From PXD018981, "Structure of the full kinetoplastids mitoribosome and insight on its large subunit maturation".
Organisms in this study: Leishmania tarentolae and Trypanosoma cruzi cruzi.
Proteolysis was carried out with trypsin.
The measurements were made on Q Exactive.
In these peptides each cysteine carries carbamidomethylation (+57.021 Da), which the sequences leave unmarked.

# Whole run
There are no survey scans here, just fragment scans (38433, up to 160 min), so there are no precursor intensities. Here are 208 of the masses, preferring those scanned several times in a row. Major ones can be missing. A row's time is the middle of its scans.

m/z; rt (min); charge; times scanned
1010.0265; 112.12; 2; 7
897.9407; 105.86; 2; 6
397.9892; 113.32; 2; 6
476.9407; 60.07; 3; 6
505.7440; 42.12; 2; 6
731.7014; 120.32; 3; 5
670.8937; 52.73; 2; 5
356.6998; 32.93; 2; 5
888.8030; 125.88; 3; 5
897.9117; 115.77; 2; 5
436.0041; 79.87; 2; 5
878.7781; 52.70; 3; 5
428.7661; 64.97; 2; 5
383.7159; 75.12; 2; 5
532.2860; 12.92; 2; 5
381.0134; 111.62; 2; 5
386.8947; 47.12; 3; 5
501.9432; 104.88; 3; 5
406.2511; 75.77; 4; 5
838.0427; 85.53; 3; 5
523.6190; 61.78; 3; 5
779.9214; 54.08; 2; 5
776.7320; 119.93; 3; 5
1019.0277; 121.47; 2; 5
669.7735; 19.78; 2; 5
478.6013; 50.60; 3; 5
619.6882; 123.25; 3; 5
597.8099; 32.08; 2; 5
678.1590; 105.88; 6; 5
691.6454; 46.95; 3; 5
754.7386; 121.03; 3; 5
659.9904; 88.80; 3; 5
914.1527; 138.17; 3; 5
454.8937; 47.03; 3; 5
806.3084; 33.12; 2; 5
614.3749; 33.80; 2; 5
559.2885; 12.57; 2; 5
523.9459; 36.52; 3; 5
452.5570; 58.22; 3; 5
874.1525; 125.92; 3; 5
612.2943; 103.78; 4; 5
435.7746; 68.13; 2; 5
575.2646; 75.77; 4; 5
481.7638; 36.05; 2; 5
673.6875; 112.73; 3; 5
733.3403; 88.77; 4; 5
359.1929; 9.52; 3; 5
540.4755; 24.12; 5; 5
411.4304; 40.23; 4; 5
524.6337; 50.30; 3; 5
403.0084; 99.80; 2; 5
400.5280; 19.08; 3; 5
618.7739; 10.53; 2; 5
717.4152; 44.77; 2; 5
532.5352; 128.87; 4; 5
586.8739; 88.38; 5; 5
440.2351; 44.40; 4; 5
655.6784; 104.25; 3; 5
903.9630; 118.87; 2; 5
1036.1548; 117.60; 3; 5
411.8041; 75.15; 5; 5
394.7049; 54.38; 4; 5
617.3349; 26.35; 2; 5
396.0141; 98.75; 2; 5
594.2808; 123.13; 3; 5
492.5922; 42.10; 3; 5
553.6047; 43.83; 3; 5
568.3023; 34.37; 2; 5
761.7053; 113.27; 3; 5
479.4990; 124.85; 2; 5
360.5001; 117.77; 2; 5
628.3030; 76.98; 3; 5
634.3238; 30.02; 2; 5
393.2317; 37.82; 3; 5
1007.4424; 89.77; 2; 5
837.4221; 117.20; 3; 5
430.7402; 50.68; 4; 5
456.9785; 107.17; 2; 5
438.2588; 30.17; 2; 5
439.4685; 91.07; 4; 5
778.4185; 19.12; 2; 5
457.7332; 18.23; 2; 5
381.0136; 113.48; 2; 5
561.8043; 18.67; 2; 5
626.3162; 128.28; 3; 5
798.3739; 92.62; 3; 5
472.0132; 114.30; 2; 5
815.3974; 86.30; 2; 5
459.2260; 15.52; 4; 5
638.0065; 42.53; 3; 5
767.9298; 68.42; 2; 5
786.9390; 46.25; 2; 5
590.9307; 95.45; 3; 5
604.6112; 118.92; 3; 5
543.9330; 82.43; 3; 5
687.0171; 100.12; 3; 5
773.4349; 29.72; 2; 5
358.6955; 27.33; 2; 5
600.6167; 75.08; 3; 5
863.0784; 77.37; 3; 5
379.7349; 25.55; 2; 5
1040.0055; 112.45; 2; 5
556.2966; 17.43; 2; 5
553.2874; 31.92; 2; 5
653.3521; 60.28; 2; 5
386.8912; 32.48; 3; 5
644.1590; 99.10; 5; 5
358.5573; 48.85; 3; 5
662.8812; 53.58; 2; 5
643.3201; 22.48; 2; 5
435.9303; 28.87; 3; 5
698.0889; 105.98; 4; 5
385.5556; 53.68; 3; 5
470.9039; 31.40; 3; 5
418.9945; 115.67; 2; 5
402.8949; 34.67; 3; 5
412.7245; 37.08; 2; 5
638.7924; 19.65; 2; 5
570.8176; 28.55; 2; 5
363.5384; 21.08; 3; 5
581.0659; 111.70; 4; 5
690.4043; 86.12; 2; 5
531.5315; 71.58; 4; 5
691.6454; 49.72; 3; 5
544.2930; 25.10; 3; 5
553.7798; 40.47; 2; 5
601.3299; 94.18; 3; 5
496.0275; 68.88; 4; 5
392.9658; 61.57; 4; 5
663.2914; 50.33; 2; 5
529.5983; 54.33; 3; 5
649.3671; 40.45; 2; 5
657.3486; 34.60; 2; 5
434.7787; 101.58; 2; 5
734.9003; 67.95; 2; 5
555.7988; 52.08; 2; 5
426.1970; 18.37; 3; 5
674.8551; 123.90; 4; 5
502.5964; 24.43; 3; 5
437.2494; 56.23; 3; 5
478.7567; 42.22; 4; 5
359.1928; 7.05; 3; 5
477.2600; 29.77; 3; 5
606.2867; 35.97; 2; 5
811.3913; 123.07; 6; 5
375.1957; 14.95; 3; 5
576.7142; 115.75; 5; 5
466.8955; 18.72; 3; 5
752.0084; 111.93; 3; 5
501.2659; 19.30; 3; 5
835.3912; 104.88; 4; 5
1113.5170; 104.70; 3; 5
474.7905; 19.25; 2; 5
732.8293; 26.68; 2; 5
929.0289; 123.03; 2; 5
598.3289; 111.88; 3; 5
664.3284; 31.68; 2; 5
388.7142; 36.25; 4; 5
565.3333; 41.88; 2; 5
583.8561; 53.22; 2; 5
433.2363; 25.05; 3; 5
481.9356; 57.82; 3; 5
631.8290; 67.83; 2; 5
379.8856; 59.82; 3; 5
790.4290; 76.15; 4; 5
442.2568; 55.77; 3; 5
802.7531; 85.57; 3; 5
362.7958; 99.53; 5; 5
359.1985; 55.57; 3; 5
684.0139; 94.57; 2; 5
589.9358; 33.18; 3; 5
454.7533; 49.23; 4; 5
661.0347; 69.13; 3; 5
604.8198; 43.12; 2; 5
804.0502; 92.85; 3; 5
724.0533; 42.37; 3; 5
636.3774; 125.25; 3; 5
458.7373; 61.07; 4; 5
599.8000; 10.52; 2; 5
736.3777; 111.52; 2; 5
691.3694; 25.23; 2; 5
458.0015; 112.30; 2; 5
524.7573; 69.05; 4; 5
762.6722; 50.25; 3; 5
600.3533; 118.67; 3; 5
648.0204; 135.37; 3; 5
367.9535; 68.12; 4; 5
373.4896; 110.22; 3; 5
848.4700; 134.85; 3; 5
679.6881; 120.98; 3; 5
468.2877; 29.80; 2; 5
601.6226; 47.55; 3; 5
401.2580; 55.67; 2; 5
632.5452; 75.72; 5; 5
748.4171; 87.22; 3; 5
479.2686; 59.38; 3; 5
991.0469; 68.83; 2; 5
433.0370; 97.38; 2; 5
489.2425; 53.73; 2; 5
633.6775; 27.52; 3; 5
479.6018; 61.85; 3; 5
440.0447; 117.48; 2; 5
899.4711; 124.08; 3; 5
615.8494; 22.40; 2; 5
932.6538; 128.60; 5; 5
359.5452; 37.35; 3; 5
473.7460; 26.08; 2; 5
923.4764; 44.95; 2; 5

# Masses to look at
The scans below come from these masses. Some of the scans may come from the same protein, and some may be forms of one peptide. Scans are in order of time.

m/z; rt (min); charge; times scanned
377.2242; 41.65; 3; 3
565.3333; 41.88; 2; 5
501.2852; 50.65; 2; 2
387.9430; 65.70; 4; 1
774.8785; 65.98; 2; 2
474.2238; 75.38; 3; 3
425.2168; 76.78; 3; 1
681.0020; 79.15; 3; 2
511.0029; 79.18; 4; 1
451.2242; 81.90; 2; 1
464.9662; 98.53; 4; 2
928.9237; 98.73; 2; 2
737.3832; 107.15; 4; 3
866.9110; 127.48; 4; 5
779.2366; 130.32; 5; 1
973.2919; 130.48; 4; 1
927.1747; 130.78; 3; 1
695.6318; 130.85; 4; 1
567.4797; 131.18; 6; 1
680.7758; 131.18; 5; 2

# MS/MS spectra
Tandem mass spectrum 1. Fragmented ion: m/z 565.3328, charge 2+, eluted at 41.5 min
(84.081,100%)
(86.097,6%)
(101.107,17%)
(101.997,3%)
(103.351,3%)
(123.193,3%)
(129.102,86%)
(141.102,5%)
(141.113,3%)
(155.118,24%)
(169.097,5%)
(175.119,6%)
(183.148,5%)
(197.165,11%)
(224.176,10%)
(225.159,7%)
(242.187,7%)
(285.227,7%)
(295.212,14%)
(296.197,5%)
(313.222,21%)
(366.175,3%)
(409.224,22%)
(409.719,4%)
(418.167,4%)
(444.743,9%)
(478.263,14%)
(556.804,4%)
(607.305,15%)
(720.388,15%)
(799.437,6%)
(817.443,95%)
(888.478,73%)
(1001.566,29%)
Annotated peaks:
- y1, 175.119
- y4, 478.263
- y5, 607.305
- y6, 720.388
- y7, 817.443
- y7++, 409.224
- y8, 888.478
- y8++, 444.743
- y9, 1001.566
- b2, 242.187
- b3, 313.222
- y7-H2O, 799.437
- b2-H2O, 224.176
- b2-NH3, 225.159
- b3-H2O, 295.212
- b3-NH3, 296.197
- a1, 101.107
- a3, 285.227
- int AP-CO, 141.102
- int AP, 169.097
- immonium K-NH3, 84.081
- immonium L/I, 86.097
Peptide: KLAPIETTTR (99%)
Source protein: Small ribosomal subunit protein mS41 (C3747_40g215, A0A2V2X0A3, Trypanosoma cruzi)

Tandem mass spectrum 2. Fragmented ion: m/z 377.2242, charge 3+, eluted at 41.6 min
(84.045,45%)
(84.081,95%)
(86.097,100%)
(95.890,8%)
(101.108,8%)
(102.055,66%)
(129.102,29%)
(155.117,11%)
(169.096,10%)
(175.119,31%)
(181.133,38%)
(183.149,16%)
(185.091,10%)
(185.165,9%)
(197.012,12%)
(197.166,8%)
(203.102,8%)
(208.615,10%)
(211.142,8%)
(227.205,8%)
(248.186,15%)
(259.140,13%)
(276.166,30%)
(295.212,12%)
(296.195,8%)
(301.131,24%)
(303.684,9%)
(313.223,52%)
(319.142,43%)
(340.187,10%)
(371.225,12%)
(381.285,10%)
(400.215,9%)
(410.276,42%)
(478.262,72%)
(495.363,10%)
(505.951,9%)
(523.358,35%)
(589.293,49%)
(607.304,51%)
The same neutral mass as scan 1, at another charge and at about the same time. The peaks in common include that scan's b3, y1, y4 and y5.
Annotated peaks:
- y1, 175.119
- y2, 276.166
- y4, 478.262
- y5, 607.304
- b3, 313.223
- b4, 410.276
- b5, 523.358
- y2-NH3, 259.140
- y5-H2O, 589.293
- y7-H2O++, 400.215
- b3-H2O, 295.212
- b3-NH3, 296.195
- a1, 101.108
- a5, 495.363
- int AP, 169.096
- int PI-CO, 183.149
- int TT-H2O, 185.091
- int TT, 203.102
- int PI, 211.142
- int PIE, 340.187
- immonium E-H2O, 84.045
- immonium K-NH3, 84.081
- immonium L/I, 86.097
- immonium E, 102.055
Peptide: KLAPIETTTR (99%)
Source protein: Small ribosomal subunit protein mS41 (C3747_40g215, A0A2V2X0A3, Trypanosoma cruzi)

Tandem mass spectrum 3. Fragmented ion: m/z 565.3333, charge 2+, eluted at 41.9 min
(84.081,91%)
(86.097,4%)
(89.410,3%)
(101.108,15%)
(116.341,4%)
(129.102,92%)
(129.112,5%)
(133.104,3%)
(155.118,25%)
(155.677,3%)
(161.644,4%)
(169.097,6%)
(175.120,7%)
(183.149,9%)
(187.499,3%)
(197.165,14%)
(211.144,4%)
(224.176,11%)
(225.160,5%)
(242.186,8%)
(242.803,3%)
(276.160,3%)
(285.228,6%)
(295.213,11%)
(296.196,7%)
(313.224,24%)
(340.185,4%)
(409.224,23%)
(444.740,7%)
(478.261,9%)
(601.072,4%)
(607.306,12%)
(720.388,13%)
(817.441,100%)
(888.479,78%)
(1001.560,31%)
Same precursor as scan 1 and at about the same time. Recurring here: that scan's y4, y5, y6, y7, y7++, y8, y8++ and y9.
Annotated peaks:
- y1, 175.120
- y4, 478.261
- y5, 607.306
- y6, 720.388
- y7, 817.441
- y7++, 409.224
- y8, 888.479
- y8++, 444.740
- y9, 1001.560
- b2, 242.186
- b3, 313.224
- b2-H2O, 224.176
- b2-NH3, 225.160
- b3-H2O, 295.213
- b3-NH3, 296.196
- a1, 101.108
- a3, 285.228
- int AP, 169.097
- int PI-CO, 183.149
- int PI, 211.144
- int PIE, 340.185
- immonium K-NH3, 84.081
- immonium L/I, 86.097
- immonium R, 129.112
Peptide: KLAPIETTTR (99%)
Source protein: Small ribosomal subunit protein mS41 (C3747_40g215, A0A2V2X0A3, Trypanosoma cruzi)

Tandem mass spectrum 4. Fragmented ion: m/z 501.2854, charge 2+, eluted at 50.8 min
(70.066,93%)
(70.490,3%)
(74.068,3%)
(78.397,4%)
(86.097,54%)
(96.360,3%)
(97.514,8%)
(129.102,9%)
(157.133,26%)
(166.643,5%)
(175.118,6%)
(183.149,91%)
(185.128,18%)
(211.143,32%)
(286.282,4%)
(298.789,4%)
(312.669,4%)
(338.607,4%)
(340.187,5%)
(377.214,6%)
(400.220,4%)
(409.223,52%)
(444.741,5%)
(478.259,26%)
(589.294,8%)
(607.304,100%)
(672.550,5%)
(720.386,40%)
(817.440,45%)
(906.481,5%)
Relative to scan 2, this peptide measures about 128.09 Da lighter. The peaks in common include that scan's y1, y4 and y5. Moved by the same mass: that scan's b3 to 185.128 (b2 here).
Annotated peaks:
- y1, 175.118
- y3, 377.214
- y4, 478.259
- y5, 607.304
- y6, 720.386
- y7, 817.440
- y7++, 409.223
- y8++, 444.741
- b2, 185.128
- y5-H2O, 589.294
- y7-H2O++, 400.220
- a2, 157.133
- int PI-CO, 183.149
- int PI, 211.143
- int PIE, 340.187
- immonium P, 70.066
- immonium L/I, 86.097
Peptide: LAPIETTTR (99%)
Source protein: Small ribosomal subunit protein mS41 (C3747_40g215, A0A2V2X0A3, Trypanosoma cruzi)

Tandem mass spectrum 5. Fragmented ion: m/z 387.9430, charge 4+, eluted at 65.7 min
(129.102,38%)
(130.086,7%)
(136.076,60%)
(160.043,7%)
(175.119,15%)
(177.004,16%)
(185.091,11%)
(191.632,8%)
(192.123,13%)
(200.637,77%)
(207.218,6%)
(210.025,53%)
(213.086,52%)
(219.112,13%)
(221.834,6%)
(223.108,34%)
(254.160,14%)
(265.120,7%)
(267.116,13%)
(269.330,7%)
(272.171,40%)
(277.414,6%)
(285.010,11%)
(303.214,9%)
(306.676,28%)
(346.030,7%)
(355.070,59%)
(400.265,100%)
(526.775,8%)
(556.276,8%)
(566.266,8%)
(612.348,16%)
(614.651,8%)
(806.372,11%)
Annotated peaks:
- y2, 303.214
- y3, 400.265
- y3++, 200.637
- y5, 612.348
- y5++, 306.676
- b6, 806.372
- y1-H2O, 129.102
- y1-NH3, 130.086
- y3-NH3++, 192.123
- a2, 223.108
- int PD-CO, 185.091
- int PD, 213.086
- int PR, 254.160
- int YT, 265.120
- int YKYT, 556.276
- immonium Y, 136.076
Peptide: SYKYTYMPDPRK (90%)
Source protein: Small ribosomal subunit protein mS41 (C3747_40g215, A0A2V2X0A3, Trypanosoma cruzi)

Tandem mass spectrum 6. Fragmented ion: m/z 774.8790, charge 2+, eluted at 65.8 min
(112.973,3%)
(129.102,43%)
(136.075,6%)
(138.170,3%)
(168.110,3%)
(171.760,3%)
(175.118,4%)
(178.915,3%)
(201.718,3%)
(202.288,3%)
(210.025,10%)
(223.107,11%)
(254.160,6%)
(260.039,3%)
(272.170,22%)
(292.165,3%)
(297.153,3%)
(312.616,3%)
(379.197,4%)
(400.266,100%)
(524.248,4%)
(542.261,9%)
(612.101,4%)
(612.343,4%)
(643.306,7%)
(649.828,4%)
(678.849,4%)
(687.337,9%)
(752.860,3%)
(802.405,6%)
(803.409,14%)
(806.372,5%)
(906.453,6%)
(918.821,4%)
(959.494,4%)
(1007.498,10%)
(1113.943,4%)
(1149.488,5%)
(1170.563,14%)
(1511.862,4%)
The same neutral mass as scan 5, at another charge and at about the same time. Recurring here: that scan's b6, y3 and y5.
Annotated peaks:
- y3, 400.266
- y5, 612.343
- y7, 906.453
- y8, 1007.498
- y9, 1170.563
- y10++, 649.828
- b3, 379.197
- b4, 542.261
- b5, 643.306
- b6, 806.372
- b9, 1149.488
- y1-H2O, 129.102
- b4-H2O, 524.248
- a2, 223.107
- int PR, 254.160
- int YK, 292.165
- immonium Y, 136.075
Peptide: SYKYTYMPDPRK (99%)
Source protein: Small ribosomal subunit protein mS41 (C3747_40g215, A0A2V2X0A3, Trypanosoma cruzi)

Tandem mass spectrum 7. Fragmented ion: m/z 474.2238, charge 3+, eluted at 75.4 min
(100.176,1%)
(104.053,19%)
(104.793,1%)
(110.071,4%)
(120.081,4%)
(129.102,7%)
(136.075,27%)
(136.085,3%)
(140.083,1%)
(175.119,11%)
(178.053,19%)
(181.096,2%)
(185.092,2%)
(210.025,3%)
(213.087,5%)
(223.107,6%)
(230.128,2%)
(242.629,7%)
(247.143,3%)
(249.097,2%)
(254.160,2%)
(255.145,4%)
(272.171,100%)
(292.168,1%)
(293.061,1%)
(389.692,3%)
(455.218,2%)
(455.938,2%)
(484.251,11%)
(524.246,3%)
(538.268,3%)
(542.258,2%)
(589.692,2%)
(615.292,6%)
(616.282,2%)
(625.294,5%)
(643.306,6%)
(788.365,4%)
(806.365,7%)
Compared with scan 5, this peptide measures about 128.09 Da lighter. Shared peaks include that scan's b6. Shifted by that mass, divided by the ion's charge: that scan's y2 to 175.119 (y1 here), y3 to 272.171 (y2 here), y5 to 484.251 (y4 here), y5++ to 242.629 (y4++ here).
Annotated peaks:
- y1, 175.119
- y2, 272.171
- y4, 484.251
- y4++, 242.629
- y5, 615.292
- b4, 542.258
- b5, 643.306
- b6, 806.365
- y2-H2O, 254.160
- y2-NH3, 255.145
- b3-H2O++, 181.096
- b4-H2O, 524.246
- b5-H2O, 625.294
- b6-H2O, 788.365
- a2, 223.107
- int PD-CO, 185.092
- int PD, 213.087
- immonium M, 104.053
- immonium Y, 136.075
Peptide: SYKYTYMPDPR (99%)
Source protein: Small ribosomal subunit protein mS41 (C3747_40g215, A0A2V2X0A3, Trypanosoma cruzi)

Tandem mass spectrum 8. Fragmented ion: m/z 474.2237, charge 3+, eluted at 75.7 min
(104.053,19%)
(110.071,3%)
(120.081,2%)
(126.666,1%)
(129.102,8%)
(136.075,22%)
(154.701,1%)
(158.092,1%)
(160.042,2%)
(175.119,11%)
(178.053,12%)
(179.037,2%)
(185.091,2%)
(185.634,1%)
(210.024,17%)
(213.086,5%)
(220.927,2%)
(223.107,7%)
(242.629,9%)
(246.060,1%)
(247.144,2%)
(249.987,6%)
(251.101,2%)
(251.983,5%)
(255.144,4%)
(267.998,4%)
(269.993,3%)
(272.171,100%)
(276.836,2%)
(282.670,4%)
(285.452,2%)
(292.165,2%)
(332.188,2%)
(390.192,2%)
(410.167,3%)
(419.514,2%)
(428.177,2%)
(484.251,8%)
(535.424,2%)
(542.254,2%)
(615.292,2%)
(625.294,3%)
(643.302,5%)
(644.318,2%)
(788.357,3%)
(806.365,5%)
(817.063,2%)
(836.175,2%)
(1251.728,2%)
Same precursor as scan 7 and at about the same time. The peaks in common include scan 7's b4, b5, b6, y1, y2, y4, y4++ and y5.
Annotated peaks:
- y1, 175.119
- y2, 272.171
- y4, 484.251
- y4++, 242.629
- y5, 615.292
- b2, 251.101
- b4, 542.254
- b5, 643.302
- b6, 806.365
- y1-NH3, 158.092
- y2-NH3, 255.144
- b5-H2O, 625.294
- b6-H2O, 788.357
- a2, 223.107
- int PD-CO, 185.091
- int PD, 213.086
- int YK, 292.165
- int YTY-H2O, 410.167
- int YTY, 428.177
- immonium M, 104.053
- immonium Y, 136.075
Peptide: SYKYTYMPDPR (99%)
Source protein: Small ribosomal subunit protein mS41 (C3747_40g215, A0A2V2X0A3, Trypanosoma cruzi)

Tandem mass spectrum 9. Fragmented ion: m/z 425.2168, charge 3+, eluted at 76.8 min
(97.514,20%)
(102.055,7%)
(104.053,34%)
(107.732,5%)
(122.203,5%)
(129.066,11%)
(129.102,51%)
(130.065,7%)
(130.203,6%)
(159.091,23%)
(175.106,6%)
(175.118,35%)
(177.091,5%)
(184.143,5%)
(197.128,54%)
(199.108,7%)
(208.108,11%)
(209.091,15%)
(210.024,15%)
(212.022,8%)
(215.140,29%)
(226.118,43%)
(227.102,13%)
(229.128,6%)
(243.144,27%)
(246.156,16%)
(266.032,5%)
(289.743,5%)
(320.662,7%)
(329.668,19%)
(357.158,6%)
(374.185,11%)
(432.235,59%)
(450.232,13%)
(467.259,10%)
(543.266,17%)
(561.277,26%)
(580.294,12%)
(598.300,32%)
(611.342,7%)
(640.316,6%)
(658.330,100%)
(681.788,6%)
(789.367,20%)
Annotated peaks:
- y1, 175.118
- y2, 246.156
- y3, 432.235
- y4, 561.277
- y5, 658.330
- y5++, 329.668
- y6, 789.367
- y2-NH3, 229.128
- y3-NH3++, 208.108
- y4-H2O, 543.266
- y5-H2O, 640.316
- y5-H2O++, 320.662
- y7-H2O++, 450.232
- b4-H2O, 467.259
- b5-H2O, 598.300
- a1, 102.055
- a2, 215.140
- int PE-CO, 199.108
- int PE-H2O, 209.091
- int PE, 227.102
- int NK, 243.144
- int NKM, 374.185
- immonium M, 104.053
- immonium W, 159.091
Peptide: EINKMPEWAR (99%)
Source protein: Small ribosomal subunit protein mS41 (C3747_40g215, A0A2V2X0A3, Trypanosoma cruzi)

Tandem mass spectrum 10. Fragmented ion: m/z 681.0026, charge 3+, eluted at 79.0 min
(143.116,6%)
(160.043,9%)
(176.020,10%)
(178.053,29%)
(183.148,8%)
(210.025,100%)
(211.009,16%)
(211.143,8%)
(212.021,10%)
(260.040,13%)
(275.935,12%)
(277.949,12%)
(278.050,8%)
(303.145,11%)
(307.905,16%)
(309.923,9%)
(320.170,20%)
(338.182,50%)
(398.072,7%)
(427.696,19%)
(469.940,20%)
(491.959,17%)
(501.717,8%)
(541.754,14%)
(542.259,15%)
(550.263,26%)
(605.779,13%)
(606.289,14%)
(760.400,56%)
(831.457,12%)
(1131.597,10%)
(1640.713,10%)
Annotated peaks:
- y2, 338.182
- y4, 550.263
- y6, 760.400
- y14+++, 542.259
- b2, 320.170
- b7++, 427.696
- b9++, 541.754
- b10++, 605.779
- b2-NH3, 303.145
Peptide: YRPHQN(deam)GIDQAPLPDYR (85%)
Source protein: Small ribosomal subunit protein mS41 (C3747_40g215, A0A2V2X0A3, Trypanosoma cruzi)

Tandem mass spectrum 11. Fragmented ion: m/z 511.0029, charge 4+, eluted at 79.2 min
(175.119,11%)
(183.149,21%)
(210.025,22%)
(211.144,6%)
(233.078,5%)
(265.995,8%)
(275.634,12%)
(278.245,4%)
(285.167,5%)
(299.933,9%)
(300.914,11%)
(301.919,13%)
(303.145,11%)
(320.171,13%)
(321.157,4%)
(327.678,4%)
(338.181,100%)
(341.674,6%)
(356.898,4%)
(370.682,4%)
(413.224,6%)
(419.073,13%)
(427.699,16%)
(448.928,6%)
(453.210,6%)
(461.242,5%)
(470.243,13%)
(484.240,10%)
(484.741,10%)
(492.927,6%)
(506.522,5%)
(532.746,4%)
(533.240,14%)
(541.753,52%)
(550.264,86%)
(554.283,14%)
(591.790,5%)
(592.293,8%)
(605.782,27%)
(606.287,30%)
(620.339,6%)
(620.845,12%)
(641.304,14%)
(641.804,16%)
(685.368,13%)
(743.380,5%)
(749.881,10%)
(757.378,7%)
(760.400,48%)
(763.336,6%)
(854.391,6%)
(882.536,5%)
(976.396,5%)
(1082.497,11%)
Same neutral mass as scan 10, at another charge and at about the same time. The peaks in common include scan 10's b2, b7++, b9++, b10++, y2, y4 and y6.
Annotated peaks:
- y1, 175.119
- y2, 338.181
- y3, 453.210
- y4, 550.264
- y4++, 275.634
- y6, 760.400
- b2, 320.171
- b4, 554.283
- b5++, 341.674
- b7, 854.391
- b7++, 427.699
- b8++, 484.240
- b9, 1082.497
- b9++, 541.753
- b10++, 605.782
- b11++, 641.304
- y2-NH3, 321.157
- y4-NH3, 533.240
- y6-NH3, 743.380
- b2-NH3, 303.145
- b9-H2O++, 532.746
- int PL-CO, 183.149
- int PL, 211.144
- b8++ iso1, 484.741
- b10++ iso1, 606.287
- b11++ iso1, 641.804
Peptide: YRPHQN(deam)GIDQAPLPDYR (95%)
Source protein: Small ribosomal subunit protein mS41 (C3747_40g215, A0A2V2X0A3, Trypanosoma cruzi)

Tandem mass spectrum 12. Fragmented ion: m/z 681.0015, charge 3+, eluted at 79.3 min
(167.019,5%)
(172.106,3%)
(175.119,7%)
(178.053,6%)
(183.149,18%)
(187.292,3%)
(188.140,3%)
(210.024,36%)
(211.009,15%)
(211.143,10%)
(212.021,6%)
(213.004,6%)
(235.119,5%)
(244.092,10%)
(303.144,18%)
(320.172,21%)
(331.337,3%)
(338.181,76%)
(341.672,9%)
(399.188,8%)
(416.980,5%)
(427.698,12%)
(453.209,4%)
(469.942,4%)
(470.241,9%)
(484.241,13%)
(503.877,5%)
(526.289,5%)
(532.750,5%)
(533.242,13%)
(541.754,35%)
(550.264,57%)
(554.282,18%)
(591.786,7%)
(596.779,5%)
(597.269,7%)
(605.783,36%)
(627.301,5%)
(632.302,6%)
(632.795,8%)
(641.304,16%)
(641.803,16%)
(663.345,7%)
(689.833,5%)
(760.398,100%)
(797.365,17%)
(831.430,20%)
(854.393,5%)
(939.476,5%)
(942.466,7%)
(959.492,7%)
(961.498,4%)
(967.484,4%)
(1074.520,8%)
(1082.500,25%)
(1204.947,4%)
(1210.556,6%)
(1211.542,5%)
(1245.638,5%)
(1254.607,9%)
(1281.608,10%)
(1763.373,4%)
Same neutral mass as scan 11, in a different charge state and at about the same time. Shared peaks include that scan's b9++, b10++, b11++, y1, y2, y3, y4 and y6.
Annotated peaks:
- y1, 175.119
- y2, 338.181
- y3, 453.209
- y4, 550.264
- y5, 663.345
- y6, 760.398
- y7, 831.430
- y8, 959.492
- y9, 1074.520
- b2, 320.172
- b4, 554.282
- b5++, 341.672
- b6, 797.365
- b6++, 399.188
- b7, 854.393
- b7++, 427.698
- b8++, 484.241
- b9, 1082.500
- b9++, 541.754
- b10, 1210.556
- b10++, 605.783
- b11, 1281.608
- b11++, 641.304
- b12++, 689.833
- y8-NH3, 942.466
- b2-NH3, 303.144
- b9-H2O++, 532.750
- b10-H2O++, 596.779
- b10-NH3++, 597.269
- b11-H2O++, 632.302
- b11-NH3++, 632.795
- a4, 526.289
- int PL-CO, 183.149
- int PL, 211.143
- int PH, 235.119
- int QN(deam), 244.092
- b11++ iso1, 641.803
Peptide: YRPHQN(deam)GIDQAPLPDYR (99%)
Source protein: Small ribosomal subunit protein mS41 (C3747_40g215, A0A2V2X0A3, Trypanosoma cruzi)

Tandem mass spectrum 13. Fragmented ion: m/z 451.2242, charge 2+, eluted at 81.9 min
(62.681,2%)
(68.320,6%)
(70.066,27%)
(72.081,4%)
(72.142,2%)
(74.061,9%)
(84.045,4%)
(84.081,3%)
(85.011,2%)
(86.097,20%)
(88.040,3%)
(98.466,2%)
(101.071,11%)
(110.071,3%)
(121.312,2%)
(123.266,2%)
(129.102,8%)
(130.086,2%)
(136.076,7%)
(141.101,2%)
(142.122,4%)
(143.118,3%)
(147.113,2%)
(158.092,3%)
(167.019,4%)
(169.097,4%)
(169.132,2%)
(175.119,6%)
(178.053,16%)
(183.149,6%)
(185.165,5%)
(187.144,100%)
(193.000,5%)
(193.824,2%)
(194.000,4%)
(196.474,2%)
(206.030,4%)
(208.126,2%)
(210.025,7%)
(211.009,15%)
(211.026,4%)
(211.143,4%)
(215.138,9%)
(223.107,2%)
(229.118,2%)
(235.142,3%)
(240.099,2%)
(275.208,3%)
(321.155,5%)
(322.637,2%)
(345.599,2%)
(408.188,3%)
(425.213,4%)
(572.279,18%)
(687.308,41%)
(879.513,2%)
Annotated peaks:
- y1, 175.119
- y3, 425.213
- y4, 572.279
- y5, 687.308
- b2, 215.138
- y1-NH3, 158.092
- y2-NH3, 321.155
- y3-NH3, 408.188
- a1, 74.061
- a2, 187.144
- int ID, 229.118
- immonium L/I, 86.097
- immonium D, 88.040
- immonium Y, 136.076
Peptide: TIDFSYR (65%)
Source protein: Small ribosomal subunit protein mS41 (C3747_40g215, A0A2V2X0A3, Trypanosoma cruzi), if the peptide is right

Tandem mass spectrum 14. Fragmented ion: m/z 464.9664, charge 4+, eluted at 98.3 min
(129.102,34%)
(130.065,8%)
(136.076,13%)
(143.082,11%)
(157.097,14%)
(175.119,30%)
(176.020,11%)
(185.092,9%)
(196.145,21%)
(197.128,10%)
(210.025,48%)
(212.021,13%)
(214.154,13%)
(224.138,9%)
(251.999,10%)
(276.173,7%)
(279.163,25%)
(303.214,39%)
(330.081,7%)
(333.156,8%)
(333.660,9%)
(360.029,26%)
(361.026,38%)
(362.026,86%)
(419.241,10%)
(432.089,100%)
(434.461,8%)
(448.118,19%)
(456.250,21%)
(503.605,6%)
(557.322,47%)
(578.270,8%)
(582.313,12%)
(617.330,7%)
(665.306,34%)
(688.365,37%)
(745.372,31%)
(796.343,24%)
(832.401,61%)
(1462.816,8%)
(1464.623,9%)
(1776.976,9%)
Annotated peaks:
- y1, 175.119
- y2, 303.214
- y4, 578.270
- y5, 665.306
- y5++, 333.156
- y6, 796.343
- b2, 143.082
Peptide: AAFKDWNDLMSCDKR (90%)
Source protein: Small ribosomal subunit protein mS41 (C3747_40g215, A0A2V2X0A3, Trypanosoma cruzi)

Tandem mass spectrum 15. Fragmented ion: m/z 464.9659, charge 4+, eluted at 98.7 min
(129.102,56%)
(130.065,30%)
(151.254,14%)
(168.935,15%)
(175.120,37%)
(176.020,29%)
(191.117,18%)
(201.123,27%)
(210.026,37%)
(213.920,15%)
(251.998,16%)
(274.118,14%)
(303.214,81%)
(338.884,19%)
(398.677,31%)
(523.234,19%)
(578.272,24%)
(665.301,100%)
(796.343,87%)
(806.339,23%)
Same precursor as scan 14 and at about the same time. Shared peaks include that scan's y1, y2, y4, y5 and y6.
Annotated peaks:
- y1, 175.120
- y2, 303.214
- y4, 578.272
- y5, 665.301
- y6, 796.343
- y6++, 398.677
- y12+++, 523.234
Peptide: AAFKDWNDLMSCDKR (90%)
Source protein: Small ribosomal subunit protein mS41 (C3747_40g215, A0A2V2X0A3, Trypanosoma cruzi)

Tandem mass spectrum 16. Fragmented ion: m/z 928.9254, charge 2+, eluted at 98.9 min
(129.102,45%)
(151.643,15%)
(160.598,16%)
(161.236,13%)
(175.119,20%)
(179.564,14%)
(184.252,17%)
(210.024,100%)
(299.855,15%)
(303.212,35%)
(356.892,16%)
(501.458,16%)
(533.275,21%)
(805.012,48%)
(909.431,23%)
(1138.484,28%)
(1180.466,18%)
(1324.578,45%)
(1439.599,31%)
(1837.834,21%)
Annotated peaks:
- y1, 175.119
- y2, 303.212
- y7, 909.431
- y9, 1138.484
- y10, 1324.578
- b5, 533.275
- b12, 1439.599
Peptide: AAFKDWNDLMSCDKR (90%)
Source protein: Small ribosomal subunit protein mS41 (C3747_40g215, A0A2V2X0A3, Trypanosoma cruzi)

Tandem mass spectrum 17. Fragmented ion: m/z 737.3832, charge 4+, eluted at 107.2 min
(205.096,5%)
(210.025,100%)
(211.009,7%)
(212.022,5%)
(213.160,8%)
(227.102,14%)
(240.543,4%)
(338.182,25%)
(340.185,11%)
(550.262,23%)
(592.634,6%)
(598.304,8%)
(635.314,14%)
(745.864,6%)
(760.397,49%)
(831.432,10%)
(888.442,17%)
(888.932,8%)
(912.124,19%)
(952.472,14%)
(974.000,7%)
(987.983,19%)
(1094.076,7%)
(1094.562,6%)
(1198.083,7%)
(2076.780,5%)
Compared with scan 10, the neutral mass is about 905.52 Da heavier. The peaks in common include that scan's y2, y4 and y6.
Annotated peaks:
- y2, 338.182
- y4, 550.262
- y6, 760.397
- y7, 831.432
- y20++, 1198.083
- y23+++, 912.124
- b2, 213.160
- b19++, 1094.076
- int IPE, 340.185
Peptide: VIPELPEKYRPHQN(deam)GIDQAPLPDYR (85%)
Source protein: Small ribosomal subunit protein mS41 (C3747_40g215, A0A2V2X0A3, Trypanosoma cruzi)

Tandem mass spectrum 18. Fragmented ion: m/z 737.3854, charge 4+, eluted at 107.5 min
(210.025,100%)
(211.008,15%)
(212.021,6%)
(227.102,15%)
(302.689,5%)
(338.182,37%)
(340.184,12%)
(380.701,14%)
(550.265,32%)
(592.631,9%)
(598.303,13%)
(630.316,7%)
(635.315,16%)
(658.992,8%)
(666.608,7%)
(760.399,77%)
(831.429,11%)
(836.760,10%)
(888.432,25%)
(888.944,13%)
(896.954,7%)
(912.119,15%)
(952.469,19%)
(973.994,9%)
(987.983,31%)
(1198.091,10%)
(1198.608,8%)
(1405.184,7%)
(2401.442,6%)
Same precursor as scan 17 and at about the same time. Shared peaks include that scan's y2, y4, y6, y7, y20++ and y23+++.
Annotated peaks:
- y2, 338.182
- y4, 550.265
- y6, 760.399
- y6++, 380.701
- y7, 831.429
- y20++, 1198.091
- y21+++, 836.760
- y23+++, 912.119
- int IPE, 340.184
Peptide: VIPELPEKYRPHQN(deam)GIDQAPLPDYR (85%)
Source protein: Small ribosomal subunit protein mS41 (C3747_40g215, A0A2V2X0A3, Trypanosoma cruzi)

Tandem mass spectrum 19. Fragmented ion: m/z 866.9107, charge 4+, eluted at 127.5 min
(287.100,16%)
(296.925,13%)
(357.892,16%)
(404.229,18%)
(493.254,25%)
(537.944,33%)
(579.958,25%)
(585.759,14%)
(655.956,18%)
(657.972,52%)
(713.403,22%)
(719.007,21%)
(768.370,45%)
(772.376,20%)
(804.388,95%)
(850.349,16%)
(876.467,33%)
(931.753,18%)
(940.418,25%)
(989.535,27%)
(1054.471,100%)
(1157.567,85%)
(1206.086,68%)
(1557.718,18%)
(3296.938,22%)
Annotated peaks:
- y5, 713.403
- y6, 876.467
- y7, 989.535
- y17++, 1157.567
- y18++, 1206.086
- y18+++, 804.388
- b5, 493.254
- b7, 768.370
- b9, 940.418
- b10, 1054.471
- y3-H2O, 404.229
- int N(deam)GN, 287.100
Peptide: NAVHAFQN(deam)GNPPEYFDTKEEWLYYKQFK (80%); else NAVHAFQNGN(deam)PPEYFDTKEEWLYYKQFK (5%)
Source protein: Small ribosomal subunit protein mS41 (C3747_40g215, A0A2V2X0A3, Trypanosoma cruzi)

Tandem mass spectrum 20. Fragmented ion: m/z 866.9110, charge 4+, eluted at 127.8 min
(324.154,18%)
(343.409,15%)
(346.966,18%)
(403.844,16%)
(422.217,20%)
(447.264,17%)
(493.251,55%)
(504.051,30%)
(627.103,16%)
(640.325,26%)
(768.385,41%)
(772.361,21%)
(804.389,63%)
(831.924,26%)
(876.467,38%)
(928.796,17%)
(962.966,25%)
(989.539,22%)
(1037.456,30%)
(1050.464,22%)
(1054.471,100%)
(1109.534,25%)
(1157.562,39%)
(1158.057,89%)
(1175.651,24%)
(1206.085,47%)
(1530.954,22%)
Annotated peaks:
- y6, 876.467
- y7, 989.539
- y12++, 831.924
- y14++, 962.966
- y17++, 1157.562
- y18++, 1206.085
- y18+++, 804.389
- b4, 422.217
- b5, 493.251
- b6, 640.325
- b7, 768.385
- b10, 1054.471
- b10-NH3, 1037.456
- int PPE, 324.154
- y17++ iso1, 1158.057
Peptide: NAVHAFQN(deam)GNPPEYFDTKEEWLYYKQFK (75%); else NAVHAFQNGN(deam)PPEYFDTKEEWLYYKQFK (10%)
Source protein: Small ribosomal subunit protein mS41 (C3747_40g215, A0A2V2X0A3, Trypanosoma cruzi)

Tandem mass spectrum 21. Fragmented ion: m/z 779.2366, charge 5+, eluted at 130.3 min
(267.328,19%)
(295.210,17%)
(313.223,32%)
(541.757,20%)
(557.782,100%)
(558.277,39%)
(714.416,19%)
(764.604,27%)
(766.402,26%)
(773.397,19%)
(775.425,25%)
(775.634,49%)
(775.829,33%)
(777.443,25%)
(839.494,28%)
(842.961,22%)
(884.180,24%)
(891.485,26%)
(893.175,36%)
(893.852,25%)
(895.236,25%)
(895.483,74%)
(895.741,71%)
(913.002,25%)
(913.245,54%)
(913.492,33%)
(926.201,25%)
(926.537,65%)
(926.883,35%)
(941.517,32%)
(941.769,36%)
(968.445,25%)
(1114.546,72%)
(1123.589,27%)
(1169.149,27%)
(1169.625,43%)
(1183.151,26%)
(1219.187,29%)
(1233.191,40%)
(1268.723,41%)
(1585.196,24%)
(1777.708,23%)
Annotated peaks:
- y6, 766.402
- y9, 1114.546
- y9++, 557.782
- y20++, 1169.149
- b3, 313.223
- b14++, 777.443
- b24+++, 893.175
- b25+++, 926.201
- b3-H2O, 295.210
- precursor-NH3^5, 775.425
- b25+++ iso1, 926.537
Peptide: KLAPIETTTRSEILPLVIRPPTSYVPNHETFLEK via the M+2 peak (60%)
Source protein: Small ribosomal subunit protein mS41 (C3747_40g215, A0A2V2X0A3, Trypanosoma cruzi), if the peptide is right

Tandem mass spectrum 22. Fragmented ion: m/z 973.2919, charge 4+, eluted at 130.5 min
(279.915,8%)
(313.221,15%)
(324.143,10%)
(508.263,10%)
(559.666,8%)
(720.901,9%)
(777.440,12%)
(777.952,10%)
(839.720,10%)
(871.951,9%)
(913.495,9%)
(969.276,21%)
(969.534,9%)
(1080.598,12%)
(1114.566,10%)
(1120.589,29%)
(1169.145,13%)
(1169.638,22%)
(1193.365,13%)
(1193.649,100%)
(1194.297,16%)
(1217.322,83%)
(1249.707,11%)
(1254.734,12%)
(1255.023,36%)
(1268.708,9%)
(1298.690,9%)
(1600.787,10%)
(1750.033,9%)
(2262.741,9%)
Annotated peaks:
- y9, 1114.566
- y19++, 1120.589
- y20++, 1169.145
- b3, 313.221
- b13++, 720.901
- b14++, 777.440
- y20++ iso1, 1169.638
Peptide: KLAPIETTTRSEILPLVIRPPTSYVPNHETFLEK (60%)
Source protein: Small ribosomal subunit protein mS41 (C3747_40g215, A0A2V2X0A3, Trypanosoma cruzi), if the peptide is right

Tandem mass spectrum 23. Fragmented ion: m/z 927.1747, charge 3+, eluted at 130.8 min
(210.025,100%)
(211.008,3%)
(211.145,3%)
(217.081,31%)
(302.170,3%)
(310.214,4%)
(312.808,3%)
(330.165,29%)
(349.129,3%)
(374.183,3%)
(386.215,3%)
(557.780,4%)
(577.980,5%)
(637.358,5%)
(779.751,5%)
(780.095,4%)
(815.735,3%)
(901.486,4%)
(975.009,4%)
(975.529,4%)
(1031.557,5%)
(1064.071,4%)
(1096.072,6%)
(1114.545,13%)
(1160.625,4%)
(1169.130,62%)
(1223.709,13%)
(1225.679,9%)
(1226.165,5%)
Annotated peaks:
- y5, 637.358
- y9, 1114.545
- y9++, 557.780
- y18++, 1064.071
- y20++, 1169.130
- y21++, 1225.679
- b2, 217.081
- b3, 330.165
- y20-NH3++, 1160.625
- a3, 302.170
- int LP, 211.145
- int PLV, 310.214
Peptide: SEILPLVIRPPTSYVPNHETFLEK (90%)
Source protein: Small ribosomal subunit protein mS41 (C3747_40g215, A0A2V2X0A3, Trypanosoma cruzi)

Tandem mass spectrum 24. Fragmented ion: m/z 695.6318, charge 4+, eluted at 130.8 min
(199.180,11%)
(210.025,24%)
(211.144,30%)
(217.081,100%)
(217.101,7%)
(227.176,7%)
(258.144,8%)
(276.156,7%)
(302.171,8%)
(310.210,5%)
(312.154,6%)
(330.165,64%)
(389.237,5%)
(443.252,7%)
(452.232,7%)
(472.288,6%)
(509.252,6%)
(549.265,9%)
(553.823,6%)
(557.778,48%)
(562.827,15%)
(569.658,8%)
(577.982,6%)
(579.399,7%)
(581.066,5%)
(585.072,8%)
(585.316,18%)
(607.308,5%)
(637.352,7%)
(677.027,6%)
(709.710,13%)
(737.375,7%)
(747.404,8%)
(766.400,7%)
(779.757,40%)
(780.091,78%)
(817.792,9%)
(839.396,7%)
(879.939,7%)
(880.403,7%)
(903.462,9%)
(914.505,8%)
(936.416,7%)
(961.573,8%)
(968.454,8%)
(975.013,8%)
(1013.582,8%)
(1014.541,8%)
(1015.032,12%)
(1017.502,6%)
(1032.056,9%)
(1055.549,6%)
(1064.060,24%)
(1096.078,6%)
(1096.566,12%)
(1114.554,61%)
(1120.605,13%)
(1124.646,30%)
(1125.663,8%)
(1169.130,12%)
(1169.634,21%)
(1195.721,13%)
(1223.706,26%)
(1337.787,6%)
The same neutral mass as scan 23, at another charge and at about the same time. Shared peaks include scan 23's b2, b3, y5, y9, y9++, y18++ and y20++.
Annotated peaks:
- y2, 276.156
- y3, 389.237
- y5, 637.352
- y6, 766.400
- y7, 903.462
- y7++, 452.232
- y8, 1017.502
- y8++, 509.252
- y9, 1114.554
- y9++, 557.778
- y10++, 607.308
- y15++, 879.939
- y17++, 1014.541
- y18++, 1064.060
- y18+++, 709.710
- y19++, 1120.605
- y19+++, 747.404
- y20++, 1169.130
- y20+++, 779.757
- b2, 217.081
- b3, 330.165
- b4, 443.252
- y2-H2O, 258.144
- y9-NH3++, 549.265
- y18-NH3++, 1055.549
- b3-H2O, 312.154
- a3, 302.171
- int IL-CO, 199.180
- int LP, 211.144
- int IL, 227.176
- int PLV, 310.210
- int PLVIR, 579.399
- y20+++ iso1, 780.091
- y20++ iso1, 1169.634
Peptide: SEILPLVIRPPTSYVPNHETFLEK (99%)
Source protein: Small ribosomal subunit protein mS41 (C3747_40g215, A0A2V2X0A3, Trypanosoma cruzi)

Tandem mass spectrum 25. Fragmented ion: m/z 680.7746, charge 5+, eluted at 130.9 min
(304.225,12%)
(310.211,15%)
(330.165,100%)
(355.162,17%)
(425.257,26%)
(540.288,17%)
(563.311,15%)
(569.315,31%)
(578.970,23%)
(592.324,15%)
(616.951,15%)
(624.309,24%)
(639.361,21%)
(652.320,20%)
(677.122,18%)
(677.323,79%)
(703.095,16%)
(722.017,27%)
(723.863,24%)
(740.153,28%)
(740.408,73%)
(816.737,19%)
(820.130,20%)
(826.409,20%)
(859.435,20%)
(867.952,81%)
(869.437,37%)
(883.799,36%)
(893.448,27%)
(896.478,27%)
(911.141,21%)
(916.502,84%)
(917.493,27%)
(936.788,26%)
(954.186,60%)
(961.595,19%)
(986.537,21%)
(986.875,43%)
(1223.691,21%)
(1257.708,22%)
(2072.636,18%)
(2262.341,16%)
Against scan 23, this peptide measures about 620.33 Da heavier. Recurring here: scan 23's b3. Shifted by that mass, divided by the ion's charge: scan 23's y5 to 1257.708 (y10 here), y9++ to 867.952 (y14++ here).
Annotated peaks:
- y3, 425.257
- y4, 540.288
- y5, 639.361
- y7, 896.478
- y10, 1257.708
- y14++, 867.952
- y14+++, 578.970
- y15++, 917.493
- y23+++, 916.502
- y25+++, 986.537
- b3, 330.165
- b25+++, 954.186
- y14-NH3++, 859.435
- int PLV, 310.211
- y25+++ iso1, 986.875
Peptide: SEILPLVIRPPTSYVPNHETFLEKVDIHR (90%)
Source protein: Small ribosomal subunit protein mS41 (C3747_40g215, A0A2V2X0A3, Trypanosoma cruzi)

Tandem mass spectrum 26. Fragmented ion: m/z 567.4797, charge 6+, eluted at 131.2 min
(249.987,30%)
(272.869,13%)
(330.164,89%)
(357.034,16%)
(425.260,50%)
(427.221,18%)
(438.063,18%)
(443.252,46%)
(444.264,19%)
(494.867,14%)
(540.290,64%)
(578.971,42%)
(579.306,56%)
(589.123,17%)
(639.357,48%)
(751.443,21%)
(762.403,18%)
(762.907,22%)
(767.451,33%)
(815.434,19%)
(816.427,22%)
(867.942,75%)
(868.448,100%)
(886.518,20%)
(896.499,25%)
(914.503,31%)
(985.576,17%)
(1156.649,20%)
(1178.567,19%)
Same neutral mass as scan 25, at another charge and at about the same time. Shared peaks include scan 25's b3, y3, y4, y5, y14++ and y14+++.
Annotated peaks:
- y3, 425.260
- y4, 540.290
- y5, 639.357
- y6, 767.451
- y7, 896.499
- y9, 1156.649
- y12++, 762.403
- y14++, 867.942
- y14+++, 578.971
- b3, 330.164
- b4, 443.252
- y14+++ iso1, 579.306
- y12++ iso1, 762.907
- y14++ iso1, 868.448
Peptide: SEILPLVIRPPTSYVPNHETFLEKVDIHR (90%)
Source protein: Small ribosomal subunit protein mS41 (C3747_40g215, A0A2V2X0A3, Trypanosoma cruzi)

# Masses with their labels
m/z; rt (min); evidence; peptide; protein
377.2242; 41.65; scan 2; KLAPIETTTR; Small ribosomal subunit protein mS41 (A0A2V2X0A3)
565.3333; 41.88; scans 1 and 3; KLAPIETTTR; Small ribosomal subunit protein mS41 (A0A2V2X0A3)
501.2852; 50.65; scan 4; LAPIETTTR; Small ribosomal subunit protein mS41 (A0A2V2X0A3)
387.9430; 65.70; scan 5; SYKYTYMPDPRK; Small ribosomal subunit protein mS41 (A0A2V2X0A3)
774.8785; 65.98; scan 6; SYKYTYMPDPRK; Small ribosomal subunit protein mS41 (A0A2V2X0A3)
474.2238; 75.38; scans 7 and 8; SYKYTYMPDPR; Small ribosomal subunit protein mS41 (A0A2V2X0A3)
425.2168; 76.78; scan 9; EINKMPEWAR; Small ribosomal subunit protein mS41 (A0A2V2X0A3)
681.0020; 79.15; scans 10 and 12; YRPHQN(deam)GIDQAPLPDYR; Small ribosomal subunit protein mS41 (A0A2V2X0A3)
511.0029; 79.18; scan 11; YRPHQN(deam)GIDQAPLPDYR; Small ribosomal subunit protein mS41 (A0A2V2X0A3)
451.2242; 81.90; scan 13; TIDFSYR (uncertain); Small ribosomal subunit protein mS41 (A0A2V2X0A3), if the peptide is right
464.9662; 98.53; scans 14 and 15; AAFKDWNDLMSCDKR; Small ribosomal subunit protein mS41 (A0A2V2X0A3)
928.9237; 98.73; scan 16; AAFKDWNDLMSCDKR; Small ribosomal subunit protein mS41 (A0A2V2X0A3)
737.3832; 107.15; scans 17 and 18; VIPELPEKYRPHQN(deam)GIDQAPLPDYR; Small ribosomal subunit protein mS41 (A0A2V2X0A3)
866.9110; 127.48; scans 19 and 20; NAVHAFQN(deam)GNPPEYFDTKEEWLYYKQFK (uncertain); Small ribosomal subunit protein mS41 (A0A2V2X0A3)
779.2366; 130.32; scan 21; KLAPIETTTRSEILPLVIRPPTSYVPNHETFLEK via the M+2 peak (uncertain); Small ribosomal subunit protein mS41 (A0A2V2X0A3), if the peptide is right
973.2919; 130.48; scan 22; KLAPIETTTRSEILPLVIRPPTSYVPNHETFLEK (uncertain); Small ribosomal subunit protein mS41 (A0A2V2X0A3), if the peptide is right
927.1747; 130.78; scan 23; SEILPLVIRPPTSYVPNHETFLEK; Small ribosomal subunit protein mS41 (A0A2V2X0A3)
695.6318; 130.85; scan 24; SEILPLVIRPPTSYVPNHETFLEK; Small ribosomal subunit protein mS41 (A0A2V2X0A3)
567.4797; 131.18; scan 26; SEILPLVIRPPTSYVPNHETFLEKVDIHR; Small ribosomal subunit protein mS41 (A0A2V2X0A3)
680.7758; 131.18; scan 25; SEILPLVIRPPTSYVPNHETFLEKVDIHR; Small ribosomal subunit protein mS41 (A0A2V2X0A3)

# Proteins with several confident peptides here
- Scans 1, 2, 3, 4, 5, 6, 7, 8, 9, 10, 11, 12, 14, 15, 16, 17, 18, 19, 20, 23, 24, 25 and 26: 11 peptides of Small ribosomal subunit protein mS41 (C3747_40g215, A0A2V2X0A3, Trypanosoma cruzi). These scans cover residues 17-66, 75-89, 106-133 and 141-175 of its 186 residues. Scans 13, 21 and 22 may belong here too.